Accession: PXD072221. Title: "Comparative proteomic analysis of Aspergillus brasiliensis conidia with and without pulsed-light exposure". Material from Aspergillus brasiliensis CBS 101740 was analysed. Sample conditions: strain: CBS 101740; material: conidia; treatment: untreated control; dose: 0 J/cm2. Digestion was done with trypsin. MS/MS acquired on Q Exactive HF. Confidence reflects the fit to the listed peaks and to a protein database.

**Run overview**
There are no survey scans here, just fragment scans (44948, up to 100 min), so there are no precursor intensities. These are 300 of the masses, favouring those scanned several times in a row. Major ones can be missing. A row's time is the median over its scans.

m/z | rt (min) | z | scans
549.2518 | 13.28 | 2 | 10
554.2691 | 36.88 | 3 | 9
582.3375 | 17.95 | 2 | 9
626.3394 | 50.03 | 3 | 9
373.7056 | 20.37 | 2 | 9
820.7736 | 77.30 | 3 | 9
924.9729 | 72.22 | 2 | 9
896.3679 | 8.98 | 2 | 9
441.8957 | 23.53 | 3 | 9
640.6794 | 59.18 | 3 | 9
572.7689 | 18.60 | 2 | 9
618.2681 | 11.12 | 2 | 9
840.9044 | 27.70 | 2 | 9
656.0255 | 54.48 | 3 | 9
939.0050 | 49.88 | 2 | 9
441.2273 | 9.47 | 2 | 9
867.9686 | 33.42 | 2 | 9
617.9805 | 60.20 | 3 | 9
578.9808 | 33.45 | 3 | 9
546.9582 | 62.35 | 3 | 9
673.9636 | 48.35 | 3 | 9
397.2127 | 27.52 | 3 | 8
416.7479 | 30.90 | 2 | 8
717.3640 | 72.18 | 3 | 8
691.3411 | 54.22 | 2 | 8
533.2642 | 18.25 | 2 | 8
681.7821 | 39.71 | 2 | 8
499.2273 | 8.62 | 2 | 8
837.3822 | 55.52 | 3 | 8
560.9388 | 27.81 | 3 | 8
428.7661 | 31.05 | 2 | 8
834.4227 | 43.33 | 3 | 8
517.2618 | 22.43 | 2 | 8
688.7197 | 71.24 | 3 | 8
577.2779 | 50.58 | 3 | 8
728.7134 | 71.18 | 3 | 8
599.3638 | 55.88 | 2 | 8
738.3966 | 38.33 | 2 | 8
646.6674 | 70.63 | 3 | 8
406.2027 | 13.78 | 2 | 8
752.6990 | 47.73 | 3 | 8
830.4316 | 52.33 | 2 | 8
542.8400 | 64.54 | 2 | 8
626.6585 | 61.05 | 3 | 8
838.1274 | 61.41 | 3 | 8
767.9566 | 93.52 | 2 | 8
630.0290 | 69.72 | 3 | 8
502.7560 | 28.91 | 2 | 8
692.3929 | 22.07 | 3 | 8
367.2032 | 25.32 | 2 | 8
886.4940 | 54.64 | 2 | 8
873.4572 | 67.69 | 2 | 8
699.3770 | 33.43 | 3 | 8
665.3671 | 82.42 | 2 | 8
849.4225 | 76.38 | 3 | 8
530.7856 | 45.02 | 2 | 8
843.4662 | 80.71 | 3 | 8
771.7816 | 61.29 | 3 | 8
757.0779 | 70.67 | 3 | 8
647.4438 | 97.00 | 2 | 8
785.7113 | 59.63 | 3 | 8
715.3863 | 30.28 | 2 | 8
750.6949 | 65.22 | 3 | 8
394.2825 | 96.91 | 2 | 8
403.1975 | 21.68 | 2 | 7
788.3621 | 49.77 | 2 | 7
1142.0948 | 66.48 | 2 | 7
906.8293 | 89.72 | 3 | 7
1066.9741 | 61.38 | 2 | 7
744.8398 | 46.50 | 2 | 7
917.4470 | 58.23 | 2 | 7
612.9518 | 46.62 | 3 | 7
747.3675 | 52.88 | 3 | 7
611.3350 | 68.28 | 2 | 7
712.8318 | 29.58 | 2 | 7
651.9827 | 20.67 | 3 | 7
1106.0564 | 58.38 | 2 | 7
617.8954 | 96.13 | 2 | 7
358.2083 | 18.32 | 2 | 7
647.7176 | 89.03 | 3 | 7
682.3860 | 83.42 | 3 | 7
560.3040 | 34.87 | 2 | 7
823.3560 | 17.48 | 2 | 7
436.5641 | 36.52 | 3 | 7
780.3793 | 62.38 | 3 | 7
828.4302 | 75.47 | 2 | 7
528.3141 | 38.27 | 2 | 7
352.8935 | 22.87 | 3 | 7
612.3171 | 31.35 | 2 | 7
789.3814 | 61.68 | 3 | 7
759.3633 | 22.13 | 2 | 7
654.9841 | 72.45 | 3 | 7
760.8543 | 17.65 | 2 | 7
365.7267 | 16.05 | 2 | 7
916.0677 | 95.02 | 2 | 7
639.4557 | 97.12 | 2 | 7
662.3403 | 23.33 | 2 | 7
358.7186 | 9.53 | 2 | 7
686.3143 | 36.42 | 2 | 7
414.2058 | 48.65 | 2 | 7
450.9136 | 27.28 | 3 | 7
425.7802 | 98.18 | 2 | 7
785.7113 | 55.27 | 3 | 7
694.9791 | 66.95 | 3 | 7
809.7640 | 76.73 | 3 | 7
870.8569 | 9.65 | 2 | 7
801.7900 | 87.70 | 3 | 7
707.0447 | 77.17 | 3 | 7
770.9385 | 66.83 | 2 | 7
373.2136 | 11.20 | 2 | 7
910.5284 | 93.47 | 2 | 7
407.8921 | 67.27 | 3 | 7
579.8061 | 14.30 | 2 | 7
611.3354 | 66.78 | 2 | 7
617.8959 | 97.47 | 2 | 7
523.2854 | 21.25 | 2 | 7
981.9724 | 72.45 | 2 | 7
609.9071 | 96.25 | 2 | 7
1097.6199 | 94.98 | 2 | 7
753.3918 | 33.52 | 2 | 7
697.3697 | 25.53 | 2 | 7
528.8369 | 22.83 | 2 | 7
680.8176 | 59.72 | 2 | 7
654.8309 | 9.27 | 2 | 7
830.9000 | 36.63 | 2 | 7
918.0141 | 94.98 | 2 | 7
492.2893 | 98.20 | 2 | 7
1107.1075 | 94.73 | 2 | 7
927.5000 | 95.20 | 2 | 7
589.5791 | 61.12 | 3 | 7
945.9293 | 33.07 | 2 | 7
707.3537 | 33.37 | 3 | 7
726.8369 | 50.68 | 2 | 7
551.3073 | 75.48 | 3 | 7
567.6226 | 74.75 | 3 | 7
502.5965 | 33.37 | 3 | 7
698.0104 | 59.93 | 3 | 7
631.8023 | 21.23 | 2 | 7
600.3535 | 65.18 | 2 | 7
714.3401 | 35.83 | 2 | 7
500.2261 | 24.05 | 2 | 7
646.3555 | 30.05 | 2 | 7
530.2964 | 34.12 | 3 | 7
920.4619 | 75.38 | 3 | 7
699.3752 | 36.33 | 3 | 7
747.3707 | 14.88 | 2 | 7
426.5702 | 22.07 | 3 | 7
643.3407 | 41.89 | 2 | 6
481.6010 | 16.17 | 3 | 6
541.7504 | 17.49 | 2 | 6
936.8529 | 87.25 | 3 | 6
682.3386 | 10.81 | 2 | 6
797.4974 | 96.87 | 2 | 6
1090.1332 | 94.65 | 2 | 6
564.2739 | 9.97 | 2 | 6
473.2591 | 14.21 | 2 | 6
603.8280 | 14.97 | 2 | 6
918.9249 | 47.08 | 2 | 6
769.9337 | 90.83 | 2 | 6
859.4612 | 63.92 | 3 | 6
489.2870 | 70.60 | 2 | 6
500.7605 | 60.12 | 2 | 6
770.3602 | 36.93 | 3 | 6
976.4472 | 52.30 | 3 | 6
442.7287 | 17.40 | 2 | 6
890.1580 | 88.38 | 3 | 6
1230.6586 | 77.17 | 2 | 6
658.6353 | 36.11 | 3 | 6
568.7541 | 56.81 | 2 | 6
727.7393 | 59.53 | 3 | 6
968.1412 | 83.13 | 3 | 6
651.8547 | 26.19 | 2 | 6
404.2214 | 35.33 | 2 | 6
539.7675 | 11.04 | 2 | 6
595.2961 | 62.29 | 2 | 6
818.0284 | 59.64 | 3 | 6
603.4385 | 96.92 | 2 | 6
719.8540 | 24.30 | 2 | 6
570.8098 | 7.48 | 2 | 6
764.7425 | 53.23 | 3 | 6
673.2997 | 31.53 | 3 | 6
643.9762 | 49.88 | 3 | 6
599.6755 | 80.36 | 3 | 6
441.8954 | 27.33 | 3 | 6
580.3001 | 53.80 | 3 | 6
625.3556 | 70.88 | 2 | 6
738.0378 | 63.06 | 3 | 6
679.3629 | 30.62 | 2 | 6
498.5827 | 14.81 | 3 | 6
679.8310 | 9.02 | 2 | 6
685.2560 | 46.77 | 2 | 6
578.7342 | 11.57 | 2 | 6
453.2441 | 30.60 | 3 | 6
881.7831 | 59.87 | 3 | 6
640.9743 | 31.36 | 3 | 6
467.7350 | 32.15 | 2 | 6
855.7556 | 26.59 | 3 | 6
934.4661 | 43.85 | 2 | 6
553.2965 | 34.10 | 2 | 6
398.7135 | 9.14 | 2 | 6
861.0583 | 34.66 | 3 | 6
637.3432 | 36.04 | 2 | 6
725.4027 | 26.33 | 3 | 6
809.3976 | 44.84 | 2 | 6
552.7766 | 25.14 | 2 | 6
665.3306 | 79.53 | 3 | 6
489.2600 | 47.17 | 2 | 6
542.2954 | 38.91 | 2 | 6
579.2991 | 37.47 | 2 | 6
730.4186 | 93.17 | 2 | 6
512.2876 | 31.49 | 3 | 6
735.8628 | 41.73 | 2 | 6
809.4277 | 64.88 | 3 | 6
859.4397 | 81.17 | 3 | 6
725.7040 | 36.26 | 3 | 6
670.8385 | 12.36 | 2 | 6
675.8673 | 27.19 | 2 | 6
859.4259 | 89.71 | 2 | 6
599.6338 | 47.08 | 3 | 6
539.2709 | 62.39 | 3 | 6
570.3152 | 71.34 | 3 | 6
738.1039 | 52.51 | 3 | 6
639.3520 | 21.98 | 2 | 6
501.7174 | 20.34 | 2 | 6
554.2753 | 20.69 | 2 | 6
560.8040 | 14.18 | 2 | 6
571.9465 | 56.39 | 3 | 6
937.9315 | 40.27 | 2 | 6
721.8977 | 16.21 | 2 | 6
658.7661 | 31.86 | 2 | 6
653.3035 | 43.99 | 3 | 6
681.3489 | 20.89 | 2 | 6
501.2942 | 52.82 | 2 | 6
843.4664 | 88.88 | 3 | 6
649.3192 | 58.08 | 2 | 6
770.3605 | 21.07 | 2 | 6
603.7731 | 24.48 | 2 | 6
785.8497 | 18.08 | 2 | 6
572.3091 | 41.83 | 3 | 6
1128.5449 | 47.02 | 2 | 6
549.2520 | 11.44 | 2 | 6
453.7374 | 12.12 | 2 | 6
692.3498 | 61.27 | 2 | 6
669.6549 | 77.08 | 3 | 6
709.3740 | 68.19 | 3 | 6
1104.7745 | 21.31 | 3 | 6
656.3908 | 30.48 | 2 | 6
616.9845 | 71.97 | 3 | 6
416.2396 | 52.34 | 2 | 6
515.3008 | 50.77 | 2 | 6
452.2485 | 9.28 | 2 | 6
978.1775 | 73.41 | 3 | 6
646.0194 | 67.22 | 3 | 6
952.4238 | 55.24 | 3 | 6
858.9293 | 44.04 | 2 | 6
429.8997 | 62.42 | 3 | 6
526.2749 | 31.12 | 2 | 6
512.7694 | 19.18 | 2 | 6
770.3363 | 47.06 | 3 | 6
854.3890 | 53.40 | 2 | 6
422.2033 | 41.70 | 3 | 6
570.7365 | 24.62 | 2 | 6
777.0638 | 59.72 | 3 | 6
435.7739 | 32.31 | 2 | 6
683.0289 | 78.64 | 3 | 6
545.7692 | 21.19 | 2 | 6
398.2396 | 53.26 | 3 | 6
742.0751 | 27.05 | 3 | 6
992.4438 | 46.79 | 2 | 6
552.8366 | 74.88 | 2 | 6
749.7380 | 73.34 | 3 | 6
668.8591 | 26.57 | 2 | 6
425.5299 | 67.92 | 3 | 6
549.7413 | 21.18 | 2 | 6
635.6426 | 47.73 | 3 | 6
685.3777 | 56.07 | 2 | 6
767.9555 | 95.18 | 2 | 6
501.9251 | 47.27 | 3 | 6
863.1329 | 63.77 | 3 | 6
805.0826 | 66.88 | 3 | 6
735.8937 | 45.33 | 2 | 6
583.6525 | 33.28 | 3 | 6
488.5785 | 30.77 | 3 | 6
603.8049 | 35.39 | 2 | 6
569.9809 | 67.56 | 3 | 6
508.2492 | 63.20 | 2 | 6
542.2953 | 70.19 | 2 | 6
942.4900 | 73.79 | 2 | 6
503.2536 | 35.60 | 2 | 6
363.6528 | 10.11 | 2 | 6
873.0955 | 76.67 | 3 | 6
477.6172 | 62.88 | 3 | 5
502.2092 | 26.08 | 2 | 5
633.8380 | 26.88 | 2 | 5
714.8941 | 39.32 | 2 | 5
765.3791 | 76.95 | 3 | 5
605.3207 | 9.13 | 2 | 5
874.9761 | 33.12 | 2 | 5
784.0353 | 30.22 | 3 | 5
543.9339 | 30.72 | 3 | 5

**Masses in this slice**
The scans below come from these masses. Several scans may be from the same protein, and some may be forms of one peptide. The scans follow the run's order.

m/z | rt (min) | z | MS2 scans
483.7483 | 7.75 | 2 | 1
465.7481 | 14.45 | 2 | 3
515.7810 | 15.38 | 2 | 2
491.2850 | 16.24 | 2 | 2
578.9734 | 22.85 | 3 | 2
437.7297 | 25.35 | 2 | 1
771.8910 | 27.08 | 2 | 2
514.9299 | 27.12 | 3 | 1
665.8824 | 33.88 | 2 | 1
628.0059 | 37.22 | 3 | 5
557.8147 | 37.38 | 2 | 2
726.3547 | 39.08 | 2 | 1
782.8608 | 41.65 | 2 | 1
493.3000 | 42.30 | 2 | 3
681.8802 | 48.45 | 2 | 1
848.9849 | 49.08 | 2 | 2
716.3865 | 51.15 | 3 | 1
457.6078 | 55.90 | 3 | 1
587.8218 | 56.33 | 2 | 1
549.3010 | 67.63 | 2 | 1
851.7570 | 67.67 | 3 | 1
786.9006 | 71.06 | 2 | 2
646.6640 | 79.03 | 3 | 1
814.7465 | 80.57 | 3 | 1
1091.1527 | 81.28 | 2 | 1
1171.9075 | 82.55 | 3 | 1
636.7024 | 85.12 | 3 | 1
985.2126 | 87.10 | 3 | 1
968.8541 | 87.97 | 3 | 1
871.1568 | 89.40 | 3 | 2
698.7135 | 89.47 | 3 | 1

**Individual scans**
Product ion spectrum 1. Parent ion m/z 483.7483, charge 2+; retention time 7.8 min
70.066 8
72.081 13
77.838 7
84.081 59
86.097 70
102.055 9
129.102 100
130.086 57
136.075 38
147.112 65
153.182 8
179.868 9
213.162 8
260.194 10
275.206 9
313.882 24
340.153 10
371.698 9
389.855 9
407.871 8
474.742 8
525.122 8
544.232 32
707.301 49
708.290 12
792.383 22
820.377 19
Interpretation: EREEYLK
Certainty: moderate
Protein: 5-methyltetrahydropteroyltriglutamate--homocysteine S-methyltransferase (ASPBRDRAFT_31046, A0A1L9UI03), if the peptide is right
Fragment matches: 129.102 y1-18, 86.097 L/I immonium, 147.112 y1, 84.081 K-17 immonium, 130.086 y1-17, 707.301 b5, 136.075 Y immonium, 544.232 b4, 792.383 a6, 820.377 b6, 260.194 y2, 102.055 a1, 474.742 prec-18(2+)

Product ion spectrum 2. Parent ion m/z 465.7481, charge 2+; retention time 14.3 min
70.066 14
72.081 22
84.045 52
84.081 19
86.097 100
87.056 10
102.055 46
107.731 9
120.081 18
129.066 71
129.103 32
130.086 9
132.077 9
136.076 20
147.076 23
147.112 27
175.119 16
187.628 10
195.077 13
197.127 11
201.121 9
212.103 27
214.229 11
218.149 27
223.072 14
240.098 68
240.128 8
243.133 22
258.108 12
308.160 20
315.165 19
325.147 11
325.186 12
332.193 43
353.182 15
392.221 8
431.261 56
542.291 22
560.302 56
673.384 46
Interpretation: EQLEVNAK
Certainty: very strong
Protein: 5-methyltetrahydropteroyltriglutamate--homocysteine S-methyltransferase (ASPBRDRAFT_31046, A0A1L9UI03)
Fragment matches: 86.097 L/I immonium, 240.098 b2-18, 431.261 y4, 560.302 y5, 84.045 E-18 immonium, 673.384 y6, 102.055 a1, 332.193 y3, 129.103 y1-18, 218.149 y2, 147.112 y1, 243.133 int(LE), 542.291 y5-18, 72.081 V immonium, 84.081 K-17 immonium, 315.165 y3-17, 353.182 b3-18, 258.108 b2, 87.056 N immonium, 130.086 y1-17, 201.121 y2-17, 392.221 y7-18(2+)

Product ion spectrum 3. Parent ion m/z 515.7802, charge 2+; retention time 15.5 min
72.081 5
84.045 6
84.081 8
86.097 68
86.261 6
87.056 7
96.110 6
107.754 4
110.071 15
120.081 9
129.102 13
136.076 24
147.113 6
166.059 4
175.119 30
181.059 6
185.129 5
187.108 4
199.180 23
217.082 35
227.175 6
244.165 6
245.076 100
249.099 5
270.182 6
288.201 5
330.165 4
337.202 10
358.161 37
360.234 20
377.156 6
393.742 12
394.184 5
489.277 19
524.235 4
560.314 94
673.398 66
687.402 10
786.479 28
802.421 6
Interpretation: DELLAEGKR
Certainty: very strong
Protein: 5-methyltetrahydropteroyltriglutamate--homocysteine S-methyltransferase (ASPBRDRAFT_31046, A0A1L9UI03)
Fragment matches: 245.076 b2, 560.314 y5, 86.097 L/I immonium, 673.398 y6, 358.161 b3, 217.082 a2, 175.119 y1, 786.479 y7, 199.180 int(LL-28), 360.234 y3, 489.277 y4, 393.742 y7(2+), 337.202 y6(2+), 84.081 K-17 immonium, 227.175 int(LL), 84.045 E-18 immonium, 185.129 int(LA), 330.165 a3

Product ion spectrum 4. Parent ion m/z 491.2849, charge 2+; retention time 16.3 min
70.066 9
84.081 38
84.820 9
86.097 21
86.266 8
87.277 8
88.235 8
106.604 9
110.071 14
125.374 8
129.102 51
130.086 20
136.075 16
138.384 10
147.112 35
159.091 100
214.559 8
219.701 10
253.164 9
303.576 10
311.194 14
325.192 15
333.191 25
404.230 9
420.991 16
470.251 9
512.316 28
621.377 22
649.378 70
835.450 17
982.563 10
Interpretation: LRLEHWK
Certainty: strong
Protein: 5-methyltetrahydropteroyltriglutamate--homocysteine S-methyltransferase (ASPBRDRAFT_31046, A0A1L9UI03)
Fragment matches: 159.091 W immonium, 649.378 b5, 129.102 y1-18, 84.081 K-17 immonium, 147.112 y1, 512.316 b4, 333.191 y2, 621.377 a5, 86.097 L/I immonium, 130.086 y1-17, 835.450 b6, 325.192 b5(2+), 110.071 H immonium, 470.251 y3, 253.164 b2-17

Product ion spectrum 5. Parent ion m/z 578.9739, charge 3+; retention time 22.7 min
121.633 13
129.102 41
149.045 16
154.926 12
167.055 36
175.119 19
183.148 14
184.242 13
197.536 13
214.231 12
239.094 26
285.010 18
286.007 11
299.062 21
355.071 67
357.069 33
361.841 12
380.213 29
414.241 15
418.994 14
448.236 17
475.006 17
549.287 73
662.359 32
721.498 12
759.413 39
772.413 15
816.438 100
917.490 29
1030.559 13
Interpretation: KPM[Oxidation]KGM[Oxidation]LTGPITC[Carbamidomethyl]LR
Certainty: very strong
Protein: 5-methyltetrahydropteroyltriglutamate--homocysteine S-methyltransferase (ASPBRDRAFT_31046, A0A1L9UI03)
Fragment matches: 816.438 y7, 549.287 y4, 759.413 y6, 662.359 y5, 380.213 y6(2+), 917.490 y8, 175.119 y1, 448.236 y3, 1030.559 y9

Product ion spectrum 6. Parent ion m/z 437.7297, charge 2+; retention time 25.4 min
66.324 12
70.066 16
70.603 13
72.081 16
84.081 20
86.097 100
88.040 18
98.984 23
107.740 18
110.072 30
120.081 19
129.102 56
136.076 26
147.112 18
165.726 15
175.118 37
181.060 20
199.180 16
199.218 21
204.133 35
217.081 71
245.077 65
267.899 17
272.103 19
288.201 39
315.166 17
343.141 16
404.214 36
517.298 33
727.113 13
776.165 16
Compared with scan 3, this peptide measures about 156.10 Da lighter. The peaks in common include scan 3's b2. Moved by the same mass: that scan's y3 to 204.133 (y2 here), y5 to 404.214 (y4 here), y6 to 517.298 (y5 here).
Interpretation: DELLAEGK
Certainty: very strong
Protein: 5-methyltetrahydropteroyltriglutamate--homocysteine S-methyltransferase (ASPBRDRAFT_31046, A0A1L9UI03)
Fragment matches: 86.097 L/I immonium, 217.081 a2, 245.077 b2, 129.102 y1-18, 404.214 y4, 204.133 y2, 517.298 y5, 84.081 K-17 immonium, 147.112 y1, 88.040 a1, 315.166 y3-18

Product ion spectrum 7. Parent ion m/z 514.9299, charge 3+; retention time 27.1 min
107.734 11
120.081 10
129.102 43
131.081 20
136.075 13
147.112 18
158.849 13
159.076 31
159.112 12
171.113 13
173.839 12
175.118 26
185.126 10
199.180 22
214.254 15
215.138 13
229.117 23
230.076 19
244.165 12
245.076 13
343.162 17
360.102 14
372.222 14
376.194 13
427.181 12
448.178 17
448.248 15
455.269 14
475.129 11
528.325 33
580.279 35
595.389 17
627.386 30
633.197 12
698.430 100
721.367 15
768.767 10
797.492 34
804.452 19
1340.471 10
Interpretation: TGDDEDLVAVQRPK
Certainty: very strong
Protein: Phospholipase (ASPBRDRAFT_29331, A0A1L9ULB3)
Fragment matches: 698.430 y6, 129.102 y1-18, 797.492 y7, 528.325 y4, 159.076 b2, 627.386 y5, 131.081 a2, 147.112 y1, 721.367 y13(2+), 360.102 int(DDE), 455.269 int(AVQR), 633.197 b6, 244.165 y2, 475.129 int(DDED)

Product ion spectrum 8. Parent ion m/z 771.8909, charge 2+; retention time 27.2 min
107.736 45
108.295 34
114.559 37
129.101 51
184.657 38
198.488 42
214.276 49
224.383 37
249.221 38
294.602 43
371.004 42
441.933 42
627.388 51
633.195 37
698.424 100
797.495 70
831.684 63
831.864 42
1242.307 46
The same neutral mass as scan 7, in a different charge state and at about the same time. Shared peaks include scan 7's b6, y5, y6 and y7.
Interpretation: TGDDEDLVAVQRPK
Certainty: strong
Protein: Phospholipase (ASPBRDRAFT_29331, A0A1L9ULB3)
Fragment matches: 698.424 y6, 797.495 y7, 627.388 y5, 129.101 y1-18, 633.195 b6

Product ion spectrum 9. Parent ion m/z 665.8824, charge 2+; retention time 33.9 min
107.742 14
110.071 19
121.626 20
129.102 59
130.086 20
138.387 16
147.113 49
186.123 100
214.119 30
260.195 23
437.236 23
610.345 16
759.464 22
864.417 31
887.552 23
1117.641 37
Interpretation: NVTEKVDATLLK
Certainty: strong
Protein: NTF2 domain-containing protein (ASPBRDRAFT_130826, A0A1L9UCL0)
Fragment matches: 186.123 a2, 129.102 y1-18, 147.113 y1, 1117.641 y10, 214.119 b2, 887.552 y8, 260.195 y2, 759.464 y7, 130.086 y1-17

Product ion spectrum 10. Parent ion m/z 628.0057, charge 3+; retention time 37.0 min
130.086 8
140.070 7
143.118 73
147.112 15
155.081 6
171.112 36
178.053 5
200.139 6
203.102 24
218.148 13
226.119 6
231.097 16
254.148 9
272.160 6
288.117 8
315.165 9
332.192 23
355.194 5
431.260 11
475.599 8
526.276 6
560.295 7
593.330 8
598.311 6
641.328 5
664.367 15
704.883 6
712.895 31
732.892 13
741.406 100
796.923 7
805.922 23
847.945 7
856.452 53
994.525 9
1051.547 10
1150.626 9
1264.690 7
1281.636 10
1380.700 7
Relative to scan 2, the neutral mass is about 951.51 Da heavier. Shared peaks include scan 2's y1, y2, y3, y4 and y5.
Interpretation: AVTEGPAAVREQLEVNAK
Certainty: very strong
Protein: 5-methyltetrahydropteroyltriglutamate--homocysteine S-methyltransferase (ASPBRDRAFT_31046, A0A1L9UI03)
Fragment matches: 741.406 y14(2+), 143.118 a2, 856.452 y16(2+), 171.112 b2, 712.895 y13(2+), 203.102 int(TE-28), 805.922 y15(2+), 332.192 y3, 231.097 int(TE), 147.112 y1, 664.367 y12(2+), 732.892 y14-17(2+), 218.148 y2, 431.260 y4, 315.165 y3-17, 254.148 b3-18, 288.117 int(TEG), 130.086 y1-17, 593.330 y10(2+), 847.945 y16-17(2+), 796.923 y15-18(2+), 560.295 y5, 226.119 int(GPA), 272.160 b3, 155.081 int(GP), 200.139 y2-18

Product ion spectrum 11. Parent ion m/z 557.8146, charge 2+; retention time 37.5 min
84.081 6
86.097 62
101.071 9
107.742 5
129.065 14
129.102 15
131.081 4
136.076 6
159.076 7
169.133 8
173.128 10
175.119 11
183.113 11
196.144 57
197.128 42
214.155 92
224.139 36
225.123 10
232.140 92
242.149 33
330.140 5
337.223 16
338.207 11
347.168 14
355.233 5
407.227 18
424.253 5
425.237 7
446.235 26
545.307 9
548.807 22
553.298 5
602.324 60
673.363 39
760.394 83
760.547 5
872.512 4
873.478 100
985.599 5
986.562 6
Interpretation: QILSAGVVDGR
Certainty: very strong
Protein: 5-methyltetrahydropteroyltriglutamate--homocysteine S-methyltransferase (ASPBRDRAFT_31046, A0A1L9UI03)
Fragment matches: 873.478 y9, 232.140 y2, 214.155 a2, 760.394 y8, 86.097 L/I immonium, 602.324 y6, 673.363 y7, 224.139 b2-18, 242.149 b2, 446.235 y4, 548.807 prec-18(2+), 337.223 b3-18, 129.065 int(AG), 347.168 y3, 175.119 y1, 338.207 b3-17, 225.123 b2-17, 101.071 a1, 545.307 y5, 425.237 b4-17, 159.076 int(SA), 986.562 y10, 355.233 b3, 553.298 b6-17, 330.140 y3-17, 424.253 b4-18, 131.081 int(SA-28)

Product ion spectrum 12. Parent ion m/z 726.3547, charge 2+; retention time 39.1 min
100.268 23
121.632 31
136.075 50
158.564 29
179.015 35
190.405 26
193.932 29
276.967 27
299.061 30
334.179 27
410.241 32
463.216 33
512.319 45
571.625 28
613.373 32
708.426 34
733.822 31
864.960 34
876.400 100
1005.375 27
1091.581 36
Interpretation: AVYEIPTESEASR
Certainty: moderate
Protein: ubiquitinyl hydrolase 1 (ASPBRDRAFT_157239, A0A1L9UCI2), if the peptide is right
Fragment matches: 876.400 y8, 136.075 Y immonium, 463.216 b4, 334.179 b3

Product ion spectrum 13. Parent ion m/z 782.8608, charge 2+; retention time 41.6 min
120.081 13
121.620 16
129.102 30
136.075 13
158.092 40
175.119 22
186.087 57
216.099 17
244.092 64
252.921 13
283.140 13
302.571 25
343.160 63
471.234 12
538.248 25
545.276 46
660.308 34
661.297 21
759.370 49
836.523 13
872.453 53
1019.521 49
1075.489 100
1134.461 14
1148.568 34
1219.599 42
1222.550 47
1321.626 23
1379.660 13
Interpretation: NEVFPGQEFNNNR
Certainty: strong
Protein: Phospholipase (ASPBRDRAFT_29331, A0A1L9ULB3)
Fragment matches: 1075.489 y9, 244.092 b2, 343.160 b3, 1222.550 y10, 158.092 y1-17, 538.248 y9(2+), 1321.626 y11, 175.119 y1, 216.099 a2, 283.140 int(PGQ), 120.081 F immonium
Probably mixed in: NAGTAEFLVDQQNR, charge 2, m/z 781.88; its peaks: 186.087 b2, 545.276 y4, 660.308 y5, 759.370 y6, 872.453 y7, 1019.521 y8, 1148.568 y9, 1219.599 y10

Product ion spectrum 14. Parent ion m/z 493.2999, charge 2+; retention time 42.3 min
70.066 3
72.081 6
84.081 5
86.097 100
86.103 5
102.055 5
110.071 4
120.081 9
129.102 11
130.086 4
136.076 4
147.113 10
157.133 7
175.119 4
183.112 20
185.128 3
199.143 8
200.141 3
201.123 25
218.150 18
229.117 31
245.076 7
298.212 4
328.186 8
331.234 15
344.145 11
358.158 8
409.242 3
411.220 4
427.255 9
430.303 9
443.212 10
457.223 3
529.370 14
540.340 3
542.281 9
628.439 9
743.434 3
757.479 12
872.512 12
Interpretation: LDEVVVIAK
Certainty: very strong
Protein: 5-methyltetrahydropteroyltriglutamate--homocysteine S-methyltransferase (ASPBRDRAFT_31046, A0A1L9UI03)
Fragment matches: 86.097 L/I immonium, 229.117 b2, 201.123 a2, 218.150 y2, 331.234 y3, 529.370 y5, 757.479 y7, 872.512 y8, 129.102 y1-18, 344.145 int(DEV), 147.113 y1, 443.212 int(DEVV), 628.439 y6, 430.303 y4, 427.255 int(EVVV), 328.186 int(EVV), 358.158 b3, 199.143 int(VV), 157.133 int(IA-28), 245.076 int(DE), 72.081 V immonium, 102.055 E immonium, 84.081 K-17 immonium, 130.086 y1-17, 298.212 int(VVV), 457.223 b4, 185.128 int(IA), 200.141 y2-18

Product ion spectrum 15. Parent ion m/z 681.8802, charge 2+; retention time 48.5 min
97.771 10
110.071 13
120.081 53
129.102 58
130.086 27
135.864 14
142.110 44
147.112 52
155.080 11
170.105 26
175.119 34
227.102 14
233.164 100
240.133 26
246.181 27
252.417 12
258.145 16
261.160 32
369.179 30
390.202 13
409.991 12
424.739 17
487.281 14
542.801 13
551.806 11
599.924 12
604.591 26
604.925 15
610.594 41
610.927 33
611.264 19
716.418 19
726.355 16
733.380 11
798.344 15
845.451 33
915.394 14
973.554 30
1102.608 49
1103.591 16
Interpretation: FIEKEIEEVVK
Certainty: very strong
Protein: 5-methyltetrahydropteroyltriglutamate--homocysteine S-methyltransferase (ASPBRDRAFT_31046, A0A1L9UI03)
Fragment matches: 233.164 a2, 129.102 y1-18, 120.081 F immonium, 147.112 y1, 261.160 b2, 973.554 y8, 130.086 y1-17, 246.181 y2, 240.133 int(EK-18), 716.418 y6, 258.145 int(EK), 487.281 y8(2+), 542.801 y9-18(2+), 390.202 b3, 551.806 y9(2+)

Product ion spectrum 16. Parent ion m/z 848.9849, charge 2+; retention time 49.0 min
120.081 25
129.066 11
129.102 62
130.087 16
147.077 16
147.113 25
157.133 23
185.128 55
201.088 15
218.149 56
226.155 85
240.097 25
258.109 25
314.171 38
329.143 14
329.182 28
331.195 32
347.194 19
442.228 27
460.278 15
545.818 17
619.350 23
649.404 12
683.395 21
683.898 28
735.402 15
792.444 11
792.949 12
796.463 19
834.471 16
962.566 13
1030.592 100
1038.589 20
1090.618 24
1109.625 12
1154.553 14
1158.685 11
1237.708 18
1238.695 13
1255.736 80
Interpretation: LAEQPKPVVQFLEAK
Certainty: very strong
Protein: 5-methyltetrahydropteroyltriglutamate--homocysteine S-methyltransferase (ASPBRDRAFT_31046, A0A1L9UI03)
Fragment matches: 1030.592 y9, 226.155 int(PK), 1255.736 y11, 129.102 y1-18, 218.149 y2, 185.128 b2, 314.171 b3, 683.898 y12-18(2+)+i, 329.182 y3-18, 442.228 b4, 258.109 int(EQ), 240.097 int(EQ-18), 147.113 y1, 120.081 F immonium, 1090.618 b10, 619.350 b11(2+), 157.133 a2, 683.395 y12-18(2+), 347.194 y3, 545.818 b10(2+), 834.471 y7, 130.087 y1-17, 735.402 y6, 460.278 y4, 201.088 int(AE), 329.143 int(AEQ), 962.566 b9, 649.404 int(PKPVVQ), 792.949 y14(2+)+i, 792.444 y14(2+), 1158.685 y10

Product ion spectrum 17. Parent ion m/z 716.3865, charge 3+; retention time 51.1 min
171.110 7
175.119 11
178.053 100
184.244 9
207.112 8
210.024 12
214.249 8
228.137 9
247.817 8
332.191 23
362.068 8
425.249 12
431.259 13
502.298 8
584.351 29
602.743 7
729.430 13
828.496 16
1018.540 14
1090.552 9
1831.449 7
Interpretation: RSQLVFGTEAETVQVAVGQK
Certainty: strong
Protein: NTF2 domain-containing protein (ASPBRDRAFT_130826, A0A1L9UCL0)
Fragment matches: 584.351 b5, 332.191 y3, 828.496 y8, 1018.540 b9, 729.430 y7, 431.259 y4, 502.298 y5

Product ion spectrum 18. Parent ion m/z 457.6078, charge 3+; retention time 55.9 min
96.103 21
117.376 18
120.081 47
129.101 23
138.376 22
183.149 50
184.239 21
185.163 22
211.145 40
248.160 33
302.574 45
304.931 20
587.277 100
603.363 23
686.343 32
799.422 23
Interpretation: SRLDDVLLPITK via the M+1 peak
Certainty: strong
Protein: ubiquitinyl hydrolase 1 (ASPBRDRAFT_157239, A0A1L9UCI2)
Fragment matches: 587.277 b5, 248.160 y2, 686.343 b6, 799.422 b7, 129.101 y1-18

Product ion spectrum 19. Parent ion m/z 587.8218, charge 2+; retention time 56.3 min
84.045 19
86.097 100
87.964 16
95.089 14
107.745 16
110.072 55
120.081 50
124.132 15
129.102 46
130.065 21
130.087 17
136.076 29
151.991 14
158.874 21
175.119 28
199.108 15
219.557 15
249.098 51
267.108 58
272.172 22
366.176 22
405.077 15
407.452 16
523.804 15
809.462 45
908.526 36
Interpretation: EHVFLFNLR
Certainty: strong
Protein: Phospholipase (ASPBRDRAFT_29331, A0A1L9ULB3)
Fragment matches: 86.097 L/I immonium, 267.108 b2, 110.072 H immonium, 249.098 b2-18, 120.081 F immonium, 809.462 y6, 908.526 y7, 175.119 y1, 366.176 b3, 84.045 E-18 immonium

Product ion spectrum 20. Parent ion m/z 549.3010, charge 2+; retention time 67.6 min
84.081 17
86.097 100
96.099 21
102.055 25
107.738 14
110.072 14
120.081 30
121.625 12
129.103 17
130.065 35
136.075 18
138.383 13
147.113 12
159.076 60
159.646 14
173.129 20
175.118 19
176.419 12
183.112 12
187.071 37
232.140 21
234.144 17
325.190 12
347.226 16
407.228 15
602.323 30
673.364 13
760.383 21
Compared with scan 11, the neutral mass is about 17.03 Da lighter. Recurring here: that scan's y1, y2, y6, y7 and y8.
Interpretation: [Gln->pyro-Glu]-QILSAGVVDGR
Certainty: very strong
Protein: 5-methyltetrahydropteroyltriglutamate--homocysteine S-methyltransferase (ASPBRDRAFT_31046, A0A1L9UI03)
Fragment matches: 86.097 L/I immonium, 602.323 y6, 760.383 y8, 232.140 y2, 175.118 y1, 407.228 b4-18, 673.364 y7

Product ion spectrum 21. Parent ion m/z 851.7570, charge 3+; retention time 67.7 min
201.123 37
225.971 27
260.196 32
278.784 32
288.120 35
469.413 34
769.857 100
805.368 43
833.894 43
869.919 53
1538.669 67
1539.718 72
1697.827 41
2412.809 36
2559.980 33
Interpretation: SLTADLTLAGAPC[Carbamidomethyl]NSYGKDLEDLK via the M+1 peak
Certainty: weak
Protein: Alpha/beta-glucosidase agdC (ASPBRDRAFT_120339, A0A1L9US69), if the peptide is right
Fragment matches: 769.857 y13(2+), 833.894 y15(2+), 805.368 y14(2+), 201.123 b2, 288.120 int(TAD), 260.196 y2

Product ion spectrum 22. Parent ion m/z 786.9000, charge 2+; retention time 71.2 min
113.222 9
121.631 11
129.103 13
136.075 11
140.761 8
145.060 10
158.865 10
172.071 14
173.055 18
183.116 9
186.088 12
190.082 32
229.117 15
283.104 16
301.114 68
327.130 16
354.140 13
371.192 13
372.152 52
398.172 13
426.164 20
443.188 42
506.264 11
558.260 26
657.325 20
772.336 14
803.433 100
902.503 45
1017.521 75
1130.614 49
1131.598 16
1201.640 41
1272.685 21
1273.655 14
Interpretation: DGQAAIDVPSLEMVK
Certainty: very strong
Protein: 5-methyltetrahydropteroyltriglutamate--homocysteine S-methyltransferase (ASPBRDRAFT_31046, A0A1L9UI03)
Fragment matches: 803.433 y7, 1017.521 y9, 301.114 b3, 372.152 b4, 1130.614 y10, 902.503 y8, 443.188 b5, 1201.640 y11, 558.260 int(PSLEM), 1272.685 y12, 426.164 b5-17, 657.325 int(PSLEMV), 173.055 b2, 283.104 b3-18, 229.117 int(ID), 129.103 y1-18, 371.192 int(AAID), 354.140 b4-18, 186.088 int(GQ), 506.264 y4, 145.060 a2

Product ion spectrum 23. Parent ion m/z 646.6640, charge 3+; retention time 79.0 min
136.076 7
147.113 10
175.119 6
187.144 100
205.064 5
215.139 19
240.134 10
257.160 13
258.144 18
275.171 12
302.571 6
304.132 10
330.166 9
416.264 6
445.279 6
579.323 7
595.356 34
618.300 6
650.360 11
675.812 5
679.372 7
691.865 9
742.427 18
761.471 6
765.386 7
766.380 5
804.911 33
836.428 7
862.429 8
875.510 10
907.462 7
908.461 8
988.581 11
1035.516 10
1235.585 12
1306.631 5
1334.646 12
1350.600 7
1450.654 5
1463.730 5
Interpretation: TLDPEVRDWFSFAVQK
Certainty: strong
Protein: 5-methyltetrahydropteroyltriglutamate--homocysteine S-methyltransferase (ASPBRDRAFT_31046, A0A1L9UI03)
Fragment matches: 187.144 a2, 804.911 y13(2+), 215.139 b2, 258.144 y2-17, 257.160 y2-18, 275.171 y2, 147.113 y1, 691.865 y11(2+), 330.166 b3, 862.429 y14(2+), 679.372 y6, 445.279 y4

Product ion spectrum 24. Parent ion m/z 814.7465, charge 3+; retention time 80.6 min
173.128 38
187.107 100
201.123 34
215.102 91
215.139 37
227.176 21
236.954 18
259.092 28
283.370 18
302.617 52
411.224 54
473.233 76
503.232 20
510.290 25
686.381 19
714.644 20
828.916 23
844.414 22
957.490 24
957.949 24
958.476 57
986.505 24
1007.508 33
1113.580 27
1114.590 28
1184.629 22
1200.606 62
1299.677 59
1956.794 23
Interpretation: DVLTVEEEEVVSGVLENKPNDK
Certainty: strong
Protein: Uncharacterized protein (ASPBRDRAFT_44888, A0A1L9UG70)
Fragment matches: 187.107 a2, 215.102 b2, 473.233 y4, 1200.606 y11, 1299.677 y12, 411.224 b4-18, 173.128 int(TV-28), 215.139 int(LT), 201.123 int(TV), 1007.508 y18(2+), 1114.590 y20(2+), 259.092 int(EE), 1113.580 y10, 510.290 b5-18, 957.949 y17(2+), 957.490 y8, 828.916 y15(2+), 844.414 y7

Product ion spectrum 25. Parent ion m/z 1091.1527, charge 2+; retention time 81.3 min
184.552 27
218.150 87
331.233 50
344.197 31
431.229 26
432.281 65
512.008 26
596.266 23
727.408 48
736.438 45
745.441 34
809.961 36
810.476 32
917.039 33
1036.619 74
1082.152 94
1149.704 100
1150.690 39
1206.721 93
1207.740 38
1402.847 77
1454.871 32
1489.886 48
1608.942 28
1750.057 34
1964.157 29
Interpretation: EAGIVTRPVILGPVSFLTLAK
Certainty: strong
Protein: 5-methyltetrahydropteroyltriglutamate--homocysteine S-methyltransferase (ASPBRDRAFT_31046, A0A1L9UI03)
Fragment matches: 1149.704 b11, 1082.152 prec-18(2+), 1206.721 b12, 218.150 y2, 1402.847 b14, 1036.619 b10, 432.281 y4, 331.233 y3, 727.408 b7, 1489.886 b15, 736.438 b15-18(2+), 809.961 b16-18(2+), 745.441 b15(2+), 917.039 b18-18(2+), 1964.157 b19, 431.229 int(PVSF)

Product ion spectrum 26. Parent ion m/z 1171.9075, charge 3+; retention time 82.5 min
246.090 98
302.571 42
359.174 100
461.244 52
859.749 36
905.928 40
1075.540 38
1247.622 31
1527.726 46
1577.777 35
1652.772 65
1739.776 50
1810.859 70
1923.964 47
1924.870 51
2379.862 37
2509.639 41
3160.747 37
Interpretation: unassigned

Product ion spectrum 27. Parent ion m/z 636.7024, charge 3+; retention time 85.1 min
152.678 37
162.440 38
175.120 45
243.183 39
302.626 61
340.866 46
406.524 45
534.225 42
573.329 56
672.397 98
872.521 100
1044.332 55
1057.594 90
Interpretation: QAPILNTIGQSIVEAVVR
Certainty: strong
Protein: Phospholipase (ASPBRDRAFT_29331, A0A1L9ULB3)
Fragment matches: 872.521 y8, 672.397 y6, 1057.594 y10, 573.329 y5, 175.120 y1

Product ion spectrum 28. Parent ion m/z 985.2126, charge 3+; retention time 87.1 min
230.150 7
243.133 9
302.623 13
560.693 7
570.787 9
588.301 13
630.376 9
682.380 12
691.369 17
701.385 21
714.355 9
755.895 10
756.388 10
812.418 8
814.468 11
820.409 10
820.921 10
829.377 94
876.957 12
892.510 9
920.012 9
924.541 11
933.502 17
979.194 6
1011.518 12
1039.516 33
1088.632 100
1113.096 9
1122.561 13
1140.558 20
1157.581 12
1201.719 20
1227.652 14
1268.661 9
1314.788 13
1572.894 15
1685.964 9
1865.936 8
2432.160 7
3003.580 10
Interpretation: ADRGQSVDPITKIEELLPVYVELLQK
Certainty: very strong
Protein: 5-methyltetrahydropteroyltriglutamate--homocysteine S-methyltransferase (ASPBRDRAFT_31046, A0A1L9UI03)
Fragment matches: 1088.632 y9, 829.377 b8, 1039.516 b10, 701.385 int(PVYVEL), 1201.719 y10, 1140.558 b11, 691.369 b13(2+), 933.502 b17(2+), 1572.894 y13, 588.301 int(PVYVE), 1122.561 b11-18, 1314.788 y11, 1011.518 a10, 876.957 b16(2+), 682.380 b13-18(2+), 755.895 b14(2+), 820.409 b15(2+), 1685.964 y14, 570.787 b11(2+), 892.510 y7, 714.355 b7, 1268.661 b12, 1113.096 b20(2+), 630.376 y5, 243.133 int(IE), 230.150 int(TK), 979.194 prec-18(3+)

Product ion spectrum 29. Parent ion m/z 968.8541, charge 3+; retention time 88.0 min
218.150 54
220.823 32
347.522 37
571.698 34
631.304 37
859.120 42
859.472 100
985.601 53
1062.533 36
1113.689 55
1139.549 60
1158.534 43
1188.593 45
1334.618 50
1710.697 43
Interpretation: TLDPEVRDWFSFAVQKLDEVVVIAK
Certainty: weak
Protein: 5-methyltetrahydropteroyltriglutamate--homocysteine S-methyltransferase (ASPBRDRAFT_31046, A0A1L9UI03), if the peptide is right
Fragment matches: 1113.689 y10, 218.150 y2, 985.601 y9, 1188.593 b20(2+)

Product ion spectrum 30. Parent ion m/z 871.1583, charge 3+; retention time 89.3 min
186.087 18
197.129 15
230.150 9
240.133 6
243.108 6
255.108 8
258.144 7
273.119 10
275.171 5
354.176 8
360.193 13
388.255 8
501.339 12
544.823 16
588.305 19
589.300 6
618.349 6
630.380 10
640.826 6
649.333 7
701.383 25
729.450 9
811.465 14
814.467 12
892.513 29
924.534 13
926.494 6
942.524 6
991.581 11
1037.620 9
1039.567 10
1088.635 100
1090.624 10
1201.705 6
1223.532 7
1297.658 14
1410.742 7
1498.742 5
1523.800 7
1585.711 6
Compared with scan 28, this peptide measures about 342.16 Da lighter. Shared peaks include that scan's y5, y7 and y9. Shifted by that mass, divided by the ion's charge: that scan's b12 to 926.494 (b9 here), b15(2+) to 649.333 (b12(2+) here).
Interpretation: GQSVDPITKIEELLPVYVELLQK
Certainty: very strong
Protein: 5-methyltetrahydropteroyltriglutamate--homocysteine S-methyltransferase (ASPBRDRAFT_31046, A0A1L9UI03)
Fragment matches: 1088.635 y9, 892.513 y7, 701.383 int(PVYVEL), 588.305 int(PVYVE), 186.087 b2, 544.823 y9(2+), 197.129 int(PV), 1297.658 b12, 360.193 int(PVY), 501.339 y4, 991.581 y8, 630.380 y5, 273.119 b3, 729.450 y6, 230.150 int(TK), 354.176 b4-18, 255.108 b3-18, 388.255 y3, 649.333 b12(2+), 1410.742 b13, 258.144 y2-17, 926.494 b9, 640.826 b12-17(2+), 275.171 y2

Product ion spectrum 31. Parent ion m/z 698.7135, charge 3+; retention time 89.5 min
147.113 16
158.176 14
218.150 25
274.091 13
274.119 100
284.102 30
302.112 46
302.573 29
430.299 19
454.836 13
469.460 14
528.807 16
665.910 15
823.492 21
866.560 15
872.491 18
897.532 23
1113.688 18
Relative to scan 14, this peptide measures about 1108.53 Da heavier. The peaks in common include scan 14's y1, y2 and y4.
Interpretation: DWFSFAVQKLDEVVVIAK
Certainty: strong
Protein: 5-methyltetrahydropteroyltriglutamate--homocysteine S-methyltransferase (ASPBRDRAFT_31046, A0A1L9UI03)
Fragment matches: 274.119 a2, 302.112 b2, 284.102 b2-18, 218.150 y2, 823.492 y15(2+), 430.299 y4, 1113.688 y10, 147.113 y1

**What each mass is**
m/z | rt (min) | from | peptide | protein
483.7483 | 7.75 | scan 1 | EREEYLK (uncertain) | 5-methyltetrahydropteroyltriglutamate--homocysteine S-methyltransferase (A0A1L9UI03), if the peptide is right
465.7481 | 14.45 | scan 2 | EQLEVNAK | 5-methyltetrahydropteroyltriglutamate--homocysteine S-methyltransferase (A0A1L9UI03)
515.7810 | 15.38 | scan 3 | DELLAEGKR | 5-methyltetrahydropteroyltriglutamate--homocysteine S-methyltransferase (A0A1L9UI03)
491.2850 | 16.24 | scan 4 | LRLEHWK | 5-methyltetrahydropteroyltriglutamate--homocysteine S-methyltransferase (A0A1L9UI03)
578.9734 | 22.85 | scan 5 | KPM[Oxidation]KGM[Oxidation]LTGPITC[Carbamidomethyl]LR | 5-methyltetrahydropteroyltriglutamate--homocysteine S-methyltransferase (A0A1L9UI03)
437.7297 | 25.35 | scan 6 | DELLAEGK | 5-methyltetrahydropteroyltriglutamate--homocysteine S-methyltransferase (A0A1L9UI03)
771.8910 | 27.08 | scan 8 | TGDDEDLVAVQRPK | Phospholipase (A0A1L9ULB3)
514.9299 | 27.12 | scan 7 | TGDDEDLVAVQRPK | Phospholipase (A0A1L9ULB3)
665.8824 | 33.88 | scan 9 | NVTEKVDATLLK | NTF2 domain-containing protein (A0A1L9UCL0)
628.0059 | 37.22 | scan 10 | AVTEGPAAVREQLEVNAK | 5-methyltetrahydropteroyltriglutamate--homocysteine S-methyltransferase (A0A1L9UI03)
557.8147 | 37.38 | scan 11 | QILSAGVVDGR | 5-methyltetrahydropteroyltriglutamate--homocysteine S-methyltransferase (A0A1L9UI03)
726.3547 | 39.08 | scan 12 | AVYEIPTESEASR (uncertain) | ubiquitinyl hydrolase 1 (A0A1L9UCI2), if the peptide is right
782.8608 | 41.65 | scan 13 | NEVFPGQEFNNNR | Phospholipase (A0A1L9ULB3)
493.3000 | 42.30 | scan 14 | LDEVVVIAK | 5-methyltetrahydropteroyltriglutamate--homocysteine S-methyltransferase (A0A1L9UI03)
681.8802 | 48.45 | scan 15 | FIEKEIEEVVK | 5-methyltetrahydropteroyltriglutamate--homocysteine S-methyltransferase (A0A1L9UI03)
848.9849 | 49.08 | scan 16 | LAEQPKPVVQFLEAK | 5-methyltetrahydropteroyltriglutamate--homocysteine S-methyltransferase (A0A1L9UI03)
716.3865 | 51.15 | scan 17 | RSQLVFGTEAETVQVAVGQK | NTF2 domain-containing protein (A0A1L9UCL0)
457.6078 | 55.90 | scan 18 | SRLDDVLLPITK via the M+1 peak | ubiquitinyl hydrolase 1 (A0A1L9UCI2)
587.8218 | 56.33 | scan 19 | EHVFLFNLR | Phospholipase (A0A1L9ULB3)
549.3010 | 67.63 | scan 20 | [Gln->pyro-Glu]-QILSAGVVDGR | 5-methyltetrahydropteroyltriglutamate--homocysteine S-methyltransferase (A0A1L9UI03)
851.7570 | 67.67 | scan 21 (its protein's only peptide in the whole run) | SLTADLTLAGAPC[Carbamidomethyl]NSYGKDLEDLK via the M+1 peak (uncertain) | Alpha/beta-glucosidase agdC (A0A1L9US69), if the peptide is right (rests on one peptide)
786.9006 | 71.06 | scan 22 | DGQAAIDVPSLEMVK | 5-methyltetrahydropteroyltriglutamate--homocysteine S-methyltransferase (A0A1L9UI03)
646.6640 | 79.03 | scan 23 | TLDPEVRDWFSFAVQK | 5-methyltetrahydropteroyltriglutamate--homocysteine S-methyltransferase (A0A1L9UI03)
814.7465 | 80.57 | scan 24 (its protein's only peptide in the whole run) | DVLTVEEEEVVSGVLENKPNDK | Uncharacterized protein (A0A1L9UG70) (rests on one peptide)
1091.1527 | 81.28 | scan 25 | EAGIVTRPVILGPVSFLTLAK | 5-methyltetrahydropteroyltriglutamate--homocysteine S-methyltransferase (A0A1L9UI03)
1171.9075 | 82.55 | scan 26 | unknown | -
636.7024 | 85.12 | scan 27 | QAPILNTIGQSIVEAVVR | Phospholipase (A0A1L9ULB3)
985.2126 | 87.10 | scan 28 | ADRGQSVDPITKIEELLPVYVELLQK | 5-methyltetrahydropteroyltriglutamate--homocysteine S-methyltransferase (A0A1L9UI03)
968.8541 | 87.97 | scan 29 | TLDPEVRDWFSFAVQKLDEVVVIAK (uncertain) | 5-methyltetrahydropteroyltriglutamate--homocysteine S-methyltransferase (A0A1L9UI03), if the peptide is right
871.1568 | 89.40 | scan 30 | GQSVDPITKIEELLPVYVELLQK | 5-methyltetrahydropteroyltriglutamate--homocysteine S-methyltransferase (A0A1L9UI03)
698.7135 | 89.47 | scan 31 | DWFSFAVQKLDEVVVIAK | 5-methyltetrahydropteroyltriglutamate--homocysteine S-methyltransferase (A0A1L9UI03)

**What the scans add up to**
- Scans 2, 3, 4, 5, 6, 10, 11, 14, 15, 16, 20, 22, 23, 25, 28, 30 and 31: 16 peptides of 5-methyltetrahydropteroyltriglutamate--homocysteine S-methyltransferase (ASPBRDRAFT_31046, A0A1L9UI03). These scans cover residues 33-48, 107-121, 142-203, 295-305, 351-393, 477-487 and 563-577 of its 774 residues. Scans 1 and 29 may belong here too.
- Scans 7, 8, 13, 19 and 27: 4 peptides of Phospholipase (ASPBRDRAFT_29331, A0A1L9ULB3). These scans cover residues 241-253, 324-337, 413-430 and 493-501 of its 840 residues.
- Scans 9 and 17: 2 peptides of NTF2 domain-containing protein (ASPBRDRAFT_130826, A0A1L9UCL0). These scans cover residues 87-106 and 403-414 of its 529 residues.